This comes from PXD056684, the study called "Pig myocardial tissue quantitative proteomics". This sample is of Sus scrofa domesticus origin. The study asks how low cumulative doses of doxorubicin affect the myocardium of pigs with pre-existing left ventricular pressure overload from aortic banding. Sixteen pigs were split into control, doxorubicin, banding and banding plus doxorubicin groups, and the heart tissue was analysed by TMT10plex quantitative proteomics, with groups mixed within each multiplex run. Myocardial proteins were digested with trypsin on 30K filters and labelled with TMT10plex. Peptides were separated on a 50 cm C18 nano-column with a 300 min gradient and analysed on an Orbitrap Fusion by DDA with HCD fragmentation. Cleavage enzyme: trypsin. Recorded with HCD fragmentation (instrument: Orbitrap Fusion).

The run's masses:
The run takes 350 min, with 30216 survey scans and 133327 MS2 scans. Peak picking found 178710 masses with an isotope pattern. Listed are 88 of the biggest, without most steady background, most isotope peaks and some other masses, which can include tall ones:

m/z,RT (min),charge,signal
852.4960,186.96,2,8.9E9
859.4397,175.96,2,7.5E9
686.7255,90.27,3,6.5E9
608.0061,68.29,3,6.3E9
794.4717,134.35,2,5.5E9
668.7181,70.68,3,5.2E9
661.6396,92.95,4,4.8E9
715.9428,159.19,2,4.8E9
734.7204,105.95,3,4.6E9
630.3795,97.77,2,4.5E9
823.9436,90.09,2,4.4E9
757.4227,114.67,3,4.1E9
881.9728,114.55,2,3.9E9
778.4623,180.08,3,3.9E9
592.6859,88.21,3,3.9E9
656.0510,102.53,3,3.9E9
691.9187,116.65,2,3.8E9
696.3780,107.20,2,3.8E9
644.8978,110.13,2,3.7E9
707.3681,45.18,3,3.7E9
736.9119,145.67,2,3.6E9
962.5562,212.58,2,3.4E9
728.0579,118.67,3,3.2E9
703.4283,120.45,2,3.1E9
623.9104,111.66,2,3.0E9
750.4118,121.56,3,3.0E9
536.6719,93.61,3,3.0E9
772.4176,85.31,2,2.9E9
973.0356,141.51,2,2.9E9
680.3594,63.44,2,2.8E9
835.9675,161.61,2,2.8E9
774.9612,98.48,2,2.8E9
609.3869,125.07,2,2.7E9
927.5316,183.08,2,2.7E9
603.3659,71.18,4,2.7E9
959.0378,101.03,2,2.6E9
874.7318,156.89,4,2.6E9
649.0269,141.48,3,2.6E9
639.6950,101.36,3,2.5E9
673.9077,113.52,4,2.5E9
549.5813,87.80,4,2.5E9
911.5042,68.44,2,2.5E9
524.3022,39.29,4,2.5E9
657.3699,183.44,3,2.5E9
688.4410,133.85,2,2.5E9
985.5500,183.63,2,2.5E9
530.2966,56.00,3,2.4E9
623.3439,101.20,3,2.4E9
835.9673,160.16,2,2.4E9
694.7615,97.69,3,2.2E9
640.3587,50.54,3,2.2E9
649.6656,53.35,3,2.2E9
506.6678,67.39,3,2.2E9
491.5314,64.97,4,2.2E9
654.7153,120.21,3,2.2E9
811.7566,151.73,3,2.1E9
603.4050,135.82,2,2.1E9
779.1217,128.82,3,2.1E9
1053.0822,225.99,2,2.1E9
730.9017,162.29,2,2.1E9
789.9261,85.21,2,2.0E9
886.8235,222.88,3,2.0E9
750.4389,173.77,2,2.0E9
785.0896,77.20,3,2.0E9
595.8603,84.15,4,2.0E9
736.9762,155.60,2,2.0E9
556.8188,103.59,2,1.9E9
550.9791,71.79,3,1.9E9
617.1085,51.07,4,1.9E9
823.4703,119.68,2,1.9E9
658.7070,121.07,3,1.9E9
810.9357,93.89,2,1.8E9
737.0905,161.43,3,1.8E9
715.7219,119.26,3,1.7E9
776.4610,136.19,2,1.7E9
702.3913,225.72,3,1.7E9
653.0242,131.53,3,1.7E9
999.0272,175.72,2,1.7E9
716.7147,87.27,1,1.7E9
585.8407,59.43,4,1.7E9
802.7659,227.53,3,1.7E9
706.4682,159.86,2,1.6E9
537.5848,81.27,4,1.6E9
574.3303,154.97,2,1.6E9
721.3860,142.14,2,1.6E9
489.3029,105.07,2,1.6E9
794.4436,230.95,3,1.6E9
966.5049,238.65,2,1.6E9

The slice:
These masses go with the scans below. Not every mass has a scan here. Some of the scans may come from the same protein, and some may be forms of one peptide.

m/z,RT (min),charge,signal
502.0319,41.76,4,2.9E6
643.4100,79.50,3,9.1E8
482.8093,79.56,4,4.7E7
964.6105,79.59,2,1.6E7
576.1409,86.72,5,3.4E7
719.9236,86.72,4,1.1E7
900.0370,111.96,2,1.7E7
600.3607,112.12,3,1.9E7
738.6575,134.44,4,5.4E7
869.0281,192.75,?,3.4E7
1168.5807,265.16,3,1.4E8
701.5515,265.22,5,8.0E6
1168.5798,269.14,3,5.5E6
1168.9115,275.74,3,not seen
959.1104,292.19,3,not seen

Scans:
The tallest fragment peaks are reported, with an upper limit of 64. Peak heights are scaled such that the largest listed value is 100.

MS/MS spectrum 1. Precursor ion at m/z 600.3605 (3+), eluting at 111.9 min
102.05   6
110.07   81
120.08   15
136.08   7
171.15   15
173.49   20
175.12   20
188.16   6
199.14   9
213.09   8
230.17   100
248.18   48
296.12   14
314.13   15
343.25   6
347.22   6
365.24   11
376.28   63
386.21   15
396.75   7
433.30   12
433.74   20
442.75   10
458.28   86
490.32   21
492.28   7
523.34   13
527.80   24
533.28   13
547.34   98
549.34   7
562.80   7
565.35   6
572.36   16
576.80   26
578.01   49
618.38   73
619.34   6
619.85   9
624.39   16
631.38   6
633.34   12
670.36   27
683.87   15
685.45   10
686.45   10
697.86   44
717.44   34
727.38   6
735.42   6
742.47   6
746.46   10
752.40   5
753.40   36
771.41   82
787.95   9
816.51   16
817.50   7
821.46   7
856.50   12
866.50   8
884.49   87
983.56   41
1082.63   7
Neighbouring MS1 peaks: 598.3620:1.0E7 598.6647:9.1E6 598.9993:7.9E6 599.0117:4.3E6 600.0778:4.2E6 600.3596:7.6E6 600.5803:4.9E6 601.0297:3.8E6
Peaks accounted for: y1 (376.28); y2 (490.32); y3 (547.34); y4 (618.38); y5 (717.44); y6 (816.51); b1 (458.28); b3 (670.36); b4 (771.41); b4^2 (386.21); b5 (884.49); b5^2 (442.75); b6 (983.56); b6^2 (492.28); b7 (1082.63); b4-H2O (753.40); b5-H2O^2 (433.74); a5 (856.50); int. VV-CO (171.15); int. VV (199.14); int. PD (213.09); int. PDT-H2O (296.12); int. PDT (314.13); cleaved tag (230.17)
Hits:
* (tmt)-K(succ)PDTIVVVAGNK(tmt)	0.90
Source protein: Myosin-binding protein C, cardiac-type (A0A8D0S2S8)

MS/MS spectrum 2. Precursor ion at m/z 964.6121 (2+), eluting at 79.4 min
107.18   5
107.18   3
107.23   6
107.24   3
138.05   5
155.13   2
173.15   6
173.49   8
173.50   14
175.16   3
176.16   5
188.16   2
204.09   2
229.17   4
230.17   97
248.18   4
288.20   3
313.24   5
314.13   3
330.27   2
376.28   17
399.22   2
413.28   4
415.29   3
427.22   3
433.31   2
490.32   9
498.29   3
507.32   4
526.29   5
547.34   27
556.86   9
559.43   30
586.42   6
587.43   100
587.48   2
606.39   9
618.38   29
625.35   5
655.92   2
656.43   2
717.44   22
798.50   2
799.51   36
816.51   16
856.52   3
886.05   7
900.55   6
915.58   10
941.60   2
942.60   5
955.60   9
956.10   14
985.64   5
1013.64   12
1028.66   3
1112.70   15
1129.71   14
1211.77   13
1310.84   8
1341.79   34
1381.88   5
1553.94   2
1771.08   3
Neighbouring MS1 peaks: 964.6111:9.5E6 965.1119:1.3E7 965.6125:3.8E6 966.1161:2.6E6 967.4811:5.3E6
Relative to scan 1, this peptide measures about 129.15 Da heavier. Recurring here: scan 1's y1, y2, y3, y4, y5 and y6. Shifted by that mass: that scan's b1 to 587.43, b3 to 799.51, b4 to 900.55, b5 to 1013.64, b6 to 1112.70.
Peaks accounted for: y1 (376.28); y2 (490.32); y3 (547.34); y4 (618.38); y5 (717.44); y6 (816.51); y7 (915.58); y8 (1028.66); y9 (1129.71); y11 (1341.79); b1 (587.43); b3 (799.51); b4 (900.55); b5 (1013.64); b6 (1112.70); b6^2 (556.86); b7 (1211.77); b7^2 (606.39); b8 (1310.84); b8^2 (655.92); b9 (1381.88); a1 (559.43); a5 (985.64); precursor-H2O^2 (955.60); precursor-NH3^2 (956.10); int. PDT (314.13); int. TIVV (413.28); int. PDTI (427.22); int. PDTIV (526.29); int. PDTIVV (625.35); cleaved tag (230.17); b8^2 13C (656.43)
Hits:
* (tmt)-K(tmt)PDTIVVVAGNK(tmt)	0.99
Source protein: Myosin-binding protein C, cardiac-type (A0A8D0S2S8)

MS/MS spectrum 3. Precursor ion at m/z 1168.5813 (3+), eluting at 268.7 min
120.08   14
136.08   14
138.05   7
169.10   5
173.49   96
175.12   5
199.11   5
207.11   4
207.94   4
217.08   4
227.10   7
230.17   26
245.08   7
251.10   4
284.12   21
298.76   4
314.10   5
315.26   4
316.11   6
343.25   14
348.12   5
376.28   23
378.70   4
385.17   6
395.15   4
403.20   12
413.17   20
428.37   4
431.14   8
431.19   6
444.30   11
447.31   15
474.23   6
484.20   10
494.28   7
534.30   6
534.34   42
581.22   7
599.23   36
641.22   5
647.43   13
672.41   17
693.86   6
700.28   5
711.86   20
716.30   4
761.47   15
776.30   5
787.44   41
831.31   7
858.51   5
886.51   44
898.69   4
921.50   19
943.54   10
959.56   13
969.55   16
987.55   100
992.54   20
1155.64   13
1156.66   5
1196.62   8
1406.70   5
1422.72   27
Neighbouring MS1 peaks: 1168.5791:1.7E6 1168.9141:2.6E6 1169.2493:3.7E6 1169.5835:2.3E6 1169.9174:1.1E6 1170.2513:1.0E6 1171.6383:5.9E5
Peaks accounted for: y1 (376.28); y2 (447.31); y3 (534.34); y4 (647.43); y5 (761.47); y6 (921.50); y7 (992.54); y9 (1196.62); y11 (1422.72); y11^2 (711.86); b1 (343.25); b2 (444.30); b4 (672.41); b5 (787.44); b6 (886.51); b7 (987.55); b9 (1155.64); b7-H2O (969.55); a1 (315.26); a6 (858.51); a7 (959.56); int. PA (169.10); int. TP (199.11); int. DE-CO (217.08); int. PE (227.10); int. DE (245.08); int. YS (251.10); int. PAD (284.12); int. ADE (316.11); int. TPAD (385.17); int. PADE (413.17); int. DEAD (431.14); int. PEGF (431.19); int. PADEA (484.20); int. PADEAD (599.23); imm. F (120.08); imm. Y (136.08); cleaved tag (230.17)
Hits:
* (tmt)-LTIDDVTPADEADYSFVPEGFAC(cam)NLSAK(tmt)	0.99
Source protein: Myosin-binding protein C, cardiac-type (A0A8D0S2S8)

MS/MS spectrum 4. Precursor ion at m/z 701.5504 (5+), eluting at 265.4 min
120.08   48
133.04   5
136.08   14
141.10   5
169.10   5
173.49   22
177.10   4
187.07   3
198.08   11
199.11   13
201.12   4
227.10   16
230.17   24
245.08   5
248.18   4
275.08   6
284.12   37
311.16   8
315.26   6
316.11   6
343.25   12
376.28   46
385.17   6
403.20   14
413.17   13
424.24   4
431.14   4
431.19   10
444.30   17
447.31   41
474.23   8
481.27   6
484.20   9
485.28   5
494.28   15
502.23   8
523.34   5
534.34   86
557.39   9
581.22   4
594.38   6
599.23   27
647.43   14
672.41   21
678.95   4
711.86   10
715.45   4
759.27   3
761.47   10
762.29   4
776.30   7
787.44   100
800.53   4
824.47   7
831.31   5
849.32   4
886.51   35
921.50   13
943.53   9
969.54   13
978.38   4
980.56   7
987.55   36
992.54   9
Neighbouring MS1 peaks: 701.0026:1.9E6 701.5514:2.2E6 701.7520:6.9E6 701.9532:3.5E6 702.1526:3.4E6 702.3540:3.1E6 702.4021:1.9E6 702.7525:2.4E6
Same neutral mass as scan 3, in a different charge state, but 3 min earlier. Recurring here: that scan's y1, y2, y3, y4, y5, y6, y7 and y11^2.
Peaks accounted for: y1 (376.28); y2 (447.31); y3 (534.34); y4 (647.43); y5 (761.47); y6 (921.50); y7 (992.54); y11^2 (711.86); b1 (343.25); b2 (444.30); b3 (557.39); b4 (672.41); b5 (787.44); b6 (886.51); b7 (987.55); b7-H2O (969.54); a1 (315.26); int. PA-CO (141.10); int. PA (169.10); int. AD (187.07); int. TP (199.11); int. VT (201.12); int. PE (227.10); int. DE (245.08); int. C(cam)N (275.08); int. PAD (284.12); int. ADE (316.11); int. TPAD (385.17); int. PADE (413.17); int. DEAD (431.14); int. PEGF (431.19); int. PADEA (484.20); int. PEGFA (502.23); int. PADEAD (599.23); imm. F (120.08); imm. C(cam) (133.04); imm. Y (136.08); cleaved tag (230.17)
Hits:
* (tmt)-LTIDDVTPADEADYSFVPEGFAC(cam)NLSAK(tmt)	0.99
Source protein: Myosin-binding protein C, cardiac-type (A0A8D0S2S8)

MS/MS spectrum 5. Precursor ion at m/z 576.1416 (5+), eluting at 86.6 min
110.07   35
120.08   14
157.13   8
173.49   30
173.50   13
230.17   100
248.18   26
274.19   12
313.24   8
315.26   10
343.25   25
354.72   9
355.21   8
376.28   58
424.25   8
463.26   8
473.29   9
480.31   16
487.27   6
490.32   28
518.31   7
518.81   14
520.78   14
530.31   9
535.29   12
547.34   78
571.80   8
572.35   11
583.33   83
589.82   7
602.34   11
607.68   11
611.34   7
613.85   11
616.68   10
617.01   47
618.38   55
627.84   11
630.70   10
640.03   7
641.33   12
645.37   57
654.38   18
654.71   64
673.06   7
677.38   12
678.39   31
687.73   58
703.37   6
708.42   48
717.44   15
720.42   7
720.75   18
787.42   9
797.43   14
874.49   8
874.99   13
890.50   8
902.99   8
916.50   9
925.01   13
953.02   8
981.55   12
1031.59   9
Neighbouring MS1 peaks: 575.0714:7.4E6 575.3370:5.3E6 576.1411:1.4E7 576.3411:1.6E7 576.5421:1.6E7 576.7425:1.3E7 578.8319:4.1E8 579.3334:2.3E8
Against scan 2, the neutral mass is about 948.46 Da heavier. Shared peaks include scan 2's y1, y2, y3, y4 and y5.
Peaks accounted for: y1 (376.28); y2 (490.32); y3 (547.34); y4 (618.38); y5 (717.44); b1 (343.25); b2 (480.31); b4 (708.42); b4^2 (354.72); b8^2 (589.82); b11^2 (874.49); b11^3 (583.33); b12^2 (925.01); b12^3 (617.01); b13^2 (981.55); b13^3 (654.71); b14^3 (687.73); b15^3 (720.75); y2-NH3 (473.29); y3-NH3 (530.31); b12-NH3^2 (916.50); a1 (315.26); imm. H (110.07); cleaved tag (230.17); b11^2 13C (874.99)
Hits:
* (tmt)-IHLDC(cam)PGRK(tmt)PDTIVVVAGNK(tmt)	0.99
Source protein: Myosin-binding protein C, cardiac-type (A0A8D0S2S8)

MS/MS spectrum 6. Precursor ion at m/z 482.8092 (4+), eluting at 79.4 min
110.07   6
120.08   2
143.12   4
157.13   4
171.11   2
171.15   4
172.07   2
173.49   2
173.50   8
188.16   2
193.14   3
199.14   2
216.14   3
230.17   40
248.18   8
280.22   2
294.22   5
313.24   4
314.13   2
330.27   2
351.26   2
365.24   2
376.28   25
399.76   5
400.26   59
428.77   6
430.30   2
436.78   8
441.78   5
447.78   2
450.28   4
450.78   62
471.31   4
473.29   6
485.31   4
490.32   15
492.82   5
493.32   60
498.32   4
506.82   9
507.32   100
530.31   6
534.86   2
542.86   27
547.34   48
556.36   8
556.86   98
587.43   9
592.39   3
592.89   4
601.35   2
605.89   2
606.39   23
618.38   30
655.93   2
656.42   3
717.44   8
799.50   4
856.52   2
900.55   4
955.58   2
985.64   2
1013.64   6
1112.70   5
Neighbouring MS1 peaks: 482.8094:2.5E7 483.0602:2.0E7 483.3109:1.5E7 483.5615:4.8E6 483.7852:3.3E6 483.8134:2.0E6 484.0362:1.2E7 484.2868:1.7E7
The same neutral mass as scan 2, at another charge and at about the same time. Shared peaks include scan 2's b6^2, b7^2, b8^2, y1, y2, y3, y4 and y5.
Peaks accounted for: y1 (376.28); y2 (490.32); y3 (547.34); y4 (618.38); y5 (717.44); b1 (587.43); b1^2 (294.22); b3 (799.50); b3^2 (400.26); b4 (900.55); b4^2 (450.78); b5 (1013.64); b5^2 (507.32); b6 (1112.70); b6^2 (556.86); b7^2 (606.39); b8^2 (655.93); y2-NH3 (473.29); y3-NH3 (530.31); y4-NH3 (601.35); y9-H2O^2 (556.36); b4-H2O^2 (441.78); b5-H2O^2 (498.32); a5 (985.64); int. VA-CO (143.12); int. VA (171.11); int. VV-CO (171.15); int. GN (172.07); int. VV (199.14); int. PDT (314.13); cleaved tag (230.17)
Hits:
* (tmt)-K(tmt)PDTIVVVAGNK(tmt)	0.99
Source protein: Myosin-binding protein C, cardiac-type (A0A8D0S2S8)

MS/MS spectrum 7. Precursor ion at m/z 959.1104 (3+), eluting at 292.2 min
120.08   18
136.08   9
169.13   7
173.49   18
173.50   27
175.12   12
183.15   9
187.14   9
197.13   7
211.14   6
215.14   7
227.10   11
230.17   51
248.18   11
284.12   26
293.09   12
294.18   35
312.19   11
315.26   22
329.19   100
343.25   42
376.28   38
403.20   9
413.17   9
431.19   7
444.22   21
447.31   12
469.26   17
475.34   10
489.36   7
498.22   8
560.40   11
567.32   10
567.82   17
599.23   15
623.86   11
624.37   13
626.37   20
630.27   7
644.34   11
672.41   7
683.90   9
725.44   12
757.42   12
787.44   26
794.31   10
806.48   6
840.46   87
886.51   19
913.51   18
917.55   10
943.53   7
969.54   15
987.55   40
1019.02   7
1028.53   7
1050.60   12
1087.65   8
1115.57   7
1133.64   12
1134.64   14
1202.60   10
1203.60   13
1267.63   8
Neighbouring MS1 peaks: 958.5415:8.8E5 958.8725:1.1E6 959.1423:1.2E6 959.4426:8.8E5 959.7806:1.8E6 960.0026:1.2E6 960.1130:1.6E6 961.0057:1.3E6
Compared with scan 4, the neutral mass is about 628.41 Da lighter. Recurring here: scan 4's b1, b4, b5, b6 and b7. Shifted by that mass: that scan's y6 to 293.09 (y2 here).
Peaks accounted for: y2 (293.09); y7 (794.31); b1 (343.25); b4 (672.41); b5 (787.44); b6 (886.51); b7 (987.55); b7-H2O (969.54); a1 (315.26); int. PAD (284.12); int. PADE (413.17); int. PEGF (431.19); int. PADEAD (599.23); imm. F (120.08); imm. Y (136.08); cleaved tag (230.17)
Hits:
* (tmt)-LTIDDVTPADEADYSFVPEGFAC(cam)N	0.90
Source protein: Myosin-binding protein C, cardiac-type (A0A8D0S2S8)

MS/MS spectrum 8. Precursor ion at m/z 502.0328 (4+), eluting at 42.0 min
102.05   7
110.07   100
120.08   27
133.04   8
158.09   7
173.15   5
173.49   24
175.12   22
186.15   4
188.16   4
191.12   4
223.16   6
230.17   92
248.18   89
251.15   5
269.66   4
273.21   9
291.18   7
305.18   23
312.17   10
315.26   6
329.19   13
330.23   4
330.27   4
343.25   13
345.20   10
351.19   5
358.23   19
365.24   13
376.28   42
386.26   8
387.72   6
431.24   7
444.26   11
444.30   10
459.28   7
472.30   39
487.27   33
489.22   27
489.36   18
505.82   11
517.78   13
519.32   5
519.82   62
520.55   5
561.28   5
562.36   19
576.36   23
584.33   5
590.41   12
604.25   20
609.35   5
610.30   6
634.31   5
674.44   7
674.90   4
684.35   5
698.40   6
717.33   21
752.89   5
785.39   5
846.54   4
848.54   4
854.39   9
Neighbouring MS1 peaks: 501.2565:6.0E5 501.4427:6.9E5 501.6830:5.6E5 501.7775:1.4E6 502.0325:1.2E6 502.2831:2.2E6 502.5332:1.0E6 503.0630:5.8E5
Peaks accounted for: y1 (175.12); y3 (329.19); y4 (489.22); y5 (604.25); y6 (717.33); y7 (854.39); b1 (358.23); b2 (487.27); b3 (584.33); b5^2 (519.82); b6^2 (576.36); y1-NH3 (158.09); y3-NH3 (312.17); a1 (330.23); a2 (459.28); imm. E (102.05); imm. H (110.07); imm. C(cam) (133.04); cleaved tag (230.17)
Hits:
* (tmt)-QEPPK(tmt)IHLDC(cam)PGR	0.99
Source protein: Myosin-binding protein C, cardiac-type (A0A8D0S2S8)

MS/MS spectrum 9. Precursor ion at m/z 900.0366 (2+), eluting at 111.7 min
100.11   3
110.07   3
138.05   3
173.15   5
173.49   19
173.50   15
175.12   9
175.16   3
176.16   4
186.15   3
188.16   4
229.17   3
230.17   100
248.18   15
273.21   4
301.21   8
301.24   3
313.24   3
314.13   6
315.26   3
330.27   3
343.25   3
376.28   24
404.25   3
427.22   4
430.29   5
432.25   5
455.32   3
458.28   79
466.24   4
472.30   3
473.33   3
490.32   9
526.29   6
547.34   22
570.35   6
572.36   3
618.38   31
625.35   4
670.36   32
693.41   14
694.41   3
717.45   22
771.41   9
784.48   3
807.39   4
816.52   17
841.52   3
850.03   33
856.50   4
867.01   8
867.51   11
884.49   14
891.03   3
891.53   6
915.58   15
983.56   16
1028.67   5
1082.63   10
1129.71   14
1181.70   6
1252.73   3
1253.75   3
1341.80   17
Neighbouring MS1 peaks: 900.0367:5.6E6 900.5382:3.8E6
The same neutral mass as scan 1, at another charge and at about the same time. Shared peaks include that scan's b6, b7, y1, y2, y3, y4, y5 and y6.
Peaks accounted for: y1 (376.28); y2 (490.32); y3 (547.34); y4 (618.38); y5 (717.45); y6 (816.52); y7 (915.58); y8 (1028.67); y9 (1129.71); y11 (1341.80); b1 (458.28); b3 (670.36); b4 (771.41); b5 (884.49); b6 (983.56); b7 (1082.63); b8 (1181.70); b9 (1252.73); a1 (430.29); a5 (856.50); precursor-H2O^2 (891.03); precursor-NH3^2 (891.53); int. PDT (314.13); int. PDTI (427.22); int. PDTIV (526.29); int. PDTIVV (625.35); cleaved tag (230.17)
Hits:
* (tmt)-K(succ)PDTIVVVAGNK(tmt)	0.90
Source protein: Myosin-binding protein C, cardiac-type (A0A8D0S2S8)

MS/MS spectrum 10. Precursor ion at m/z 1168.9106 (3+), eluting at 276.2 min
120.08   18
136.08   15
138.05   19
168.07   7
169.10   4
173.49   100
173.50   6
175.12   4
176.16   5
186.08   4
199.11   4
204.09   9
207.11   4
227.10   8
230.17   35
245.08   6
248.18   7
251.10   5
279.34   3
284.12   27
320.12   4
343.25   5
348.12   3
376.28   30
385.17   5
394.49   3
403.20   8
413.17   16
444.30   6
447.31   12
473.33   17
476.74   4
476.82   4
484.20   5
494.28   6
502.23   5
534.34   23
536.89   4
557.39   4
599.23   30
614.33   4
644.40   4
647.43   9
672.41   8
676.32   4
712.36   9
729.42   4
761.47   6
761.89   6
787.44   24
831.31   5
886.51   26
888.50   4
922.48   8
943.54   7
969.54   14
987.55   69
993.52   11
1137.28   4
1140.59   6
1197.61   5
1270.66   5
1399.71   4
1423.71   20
Relative to scan 3, the neutral mass is about 0.99 Da heavier. Shared peaks include that scan's b4, b5, b6, b7, y1, y2, y3 and y4. Shifted by that mass, divided by the ion's charge: that scan's y6 to 922.48, y7 to 993.52, y9 to 1197.61, y11 to 1423.71, y11^2 to 712.36.
Peaks accounted for: y1 (376.28); y2 (447.31); y3 (534.34); y4 (647.43); y6 (922.48); y7 (993.52); y8 (1140.59); y9 (1197.61); y11 (1423.71); y11^2 (712.36); y12^2 (761.89); b1 (343.25); b2 (444.30); b3 (557.39); b4 (672.41); b5 (787.44); b6 (886.51); b7 (987.55); b10 (1270.66); b11 (1399.71); b7-H2O (969.54); int. PA (169.10); int. TP (199.11); int. PE (227.10); int. DE (245.08); int. YS (251.10); int. PAD (284.12); int. TPAD (385.17); int. PADE (413.17); int. PADEA (484.20); int. PEGFA (502.23); int. PADEAD (599.23); imm. F (120.08); imm. Y (136.08); cleaved tag (230.17)
Hits:
* (tmt)-LTIDDVTPADEADYSFVPEGFAC(cam)N(deam)LSAK(tmt)	0.98
Source protein: Myosin-binding protein C, cardiac-type (A0A8D0S2S8)

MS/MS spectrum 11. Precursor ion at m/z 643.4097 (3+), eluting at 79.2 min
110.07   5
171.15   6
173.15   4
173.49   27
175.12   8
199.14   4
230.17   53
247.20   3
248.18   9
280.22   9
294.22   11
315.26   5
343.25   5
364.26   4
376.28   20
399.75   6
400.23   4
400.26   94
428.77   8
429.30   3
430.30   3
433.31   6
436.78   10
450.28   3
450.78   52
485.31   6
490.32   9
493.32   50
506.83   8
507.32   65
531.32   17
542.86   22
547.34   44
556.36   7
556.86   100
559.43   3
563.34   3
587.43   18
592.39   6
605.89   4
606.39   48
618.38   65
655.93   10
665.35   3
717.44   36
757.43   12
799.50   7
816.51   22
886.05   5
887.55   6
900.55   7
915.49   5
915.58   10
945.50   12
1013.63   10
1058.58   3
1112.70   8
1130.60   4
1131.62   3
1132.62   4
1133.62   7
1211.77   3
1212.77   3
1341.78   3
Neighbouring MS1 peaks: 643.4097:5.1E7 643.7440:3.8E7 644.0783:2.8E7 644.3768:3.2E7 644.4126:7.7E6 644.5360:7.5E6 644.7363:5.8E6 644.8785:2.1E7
Same neutral mass as scan 6, in a different charge state and at about the same time. Recurring here: scan 6's b6^2, b7^2, b8^2, y1, y2, y3, y4 and y5.
Peaks accounted for: y1 (376.28); y2 (490.32); y3 (547.34); y4 (618.38); y5 (717.44); y6 (816.51); y7 (915.58); y11 (1341.78); b1 (587.43); b1^2 (294.22); b3 (799.50); b3^2 (400.26); b4 (900.55); b4^2 (450.78); b5 (1013.63); b5^2 (507.32); b6 (1112.70); b6^2 (556.86); b7 (1211.77); b7^2 (606.39); b8^2 (655.93); y9-H2O^2 (556.36); a1 (559.43); int. VV-CO (171.15); int. VV (199.14); cleaved tag (230.17); b7 13C (1212.77)
Hits:
* (tmt)-K(tmt)PDTIVVVAGNK(tmt)	0.99
Source protein: Myosin-binding protein C, cardiac-type (A0A8D0S2S8)
Apparently also in the isolation window: (tmt)-IAEVDASVVR (2+, m/z 644.38): y1 (175.12); y5 (531.32); b5 (757.43); b7 (915.49); y9 (945.50)

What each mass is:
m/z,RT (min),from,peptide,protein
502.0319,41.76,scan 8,(tmt)-QEPPK(tmt)IHLDC(cam)PGR,"Myosin-binding protein C, cardiac-type (A0A8D0S2S8)"
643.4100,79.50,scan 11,(tmt)-K(tmt)PDTIVVVAGNK(tmt),"Myosin-binding protein C, cardiac-type (A0A8D0S2S8)"
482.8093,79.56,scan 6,(tmt)-K(tmt)PDTIVVVAGNK(tmt),"Myosin-binding protein C, cardiac-type (A0A8D0S2S8)"
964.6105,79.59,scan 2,(tmt)-K(tmt)PDTIVVVAGNK(tmt),"Myosin-binding protein C, cardiac-type (A0A8D0S2S8)"
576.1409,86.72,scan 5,(tmt)-IHLDC(cam)PGRK(tmt)PDTIVVVAGNK(tmt),"Myosin-binding protein C, cardiac-type (A0A8D0S2S8)"
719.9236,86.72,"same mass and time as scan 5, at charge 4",(tmt)-IHLDC(cam)PGRK(tmt)PDTIVVVAGNK(tmt),"Myosin-binding protein C, cardiac-type (A0A8D0S2S8)"
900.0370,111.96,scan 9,(tmt)-K(succ)PDTIVVVAGNK(tmt),"Myosin-binding protein C, cardiac-type (A0A8D0S2S8)"
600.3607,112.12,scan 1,(tmt)-K(succ)PDTIVVVAGNK(tmt),"Myosin-binding protein C, cardiac-type (A0A8D0S2S8)"
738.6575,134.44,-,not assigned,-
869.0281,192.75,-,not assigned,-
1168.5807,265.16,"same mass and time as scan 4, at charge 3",(tmt)-LTIDDVTPADEADYSFVPEGFAC(cam)NLSAK(tmt),"Myosin-binding protein C, cardiac-type (A0A8D0S2S8)"
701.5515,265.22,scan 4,(tmt)-LTIDDVTPADEADYSFVPEGFAC(cam)NLSAK(tmt),"Myosin-binding protein C, cardiac-type (A0A8D0S2S8)"
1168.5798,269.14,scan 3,(tmt)-LTIDDVTPADEADYSFVPEGFAC(cam)NLSAK(tmt),"Myosin-binding protein C, cardiac-type (A0A8D0S2S8)"
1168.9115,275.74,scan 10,(tmt)-LTIDDVTPADEADYSFVPEGFAC(cam)N(deam)LSAK(tmt),"Myosin-binding protein C, cardiac-type (A0A8D0S2S8)"
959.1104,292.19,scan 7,(tmt)-LTIDDVTPADEADYSFVPEGFAC(cam)N,"Myosin-binding protein C, cardiac-type (A0A8D0S2S8)"

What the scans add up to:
- Scans 1, 2, 3, 4, 5, 6, 7, 8, 9, 10 and 11: 5 peptides of Myosin-binding protein C, cardiac-type (A0A8D0S2S8). These scans cover residues 599-626 and 640-664 of its 1274 residues.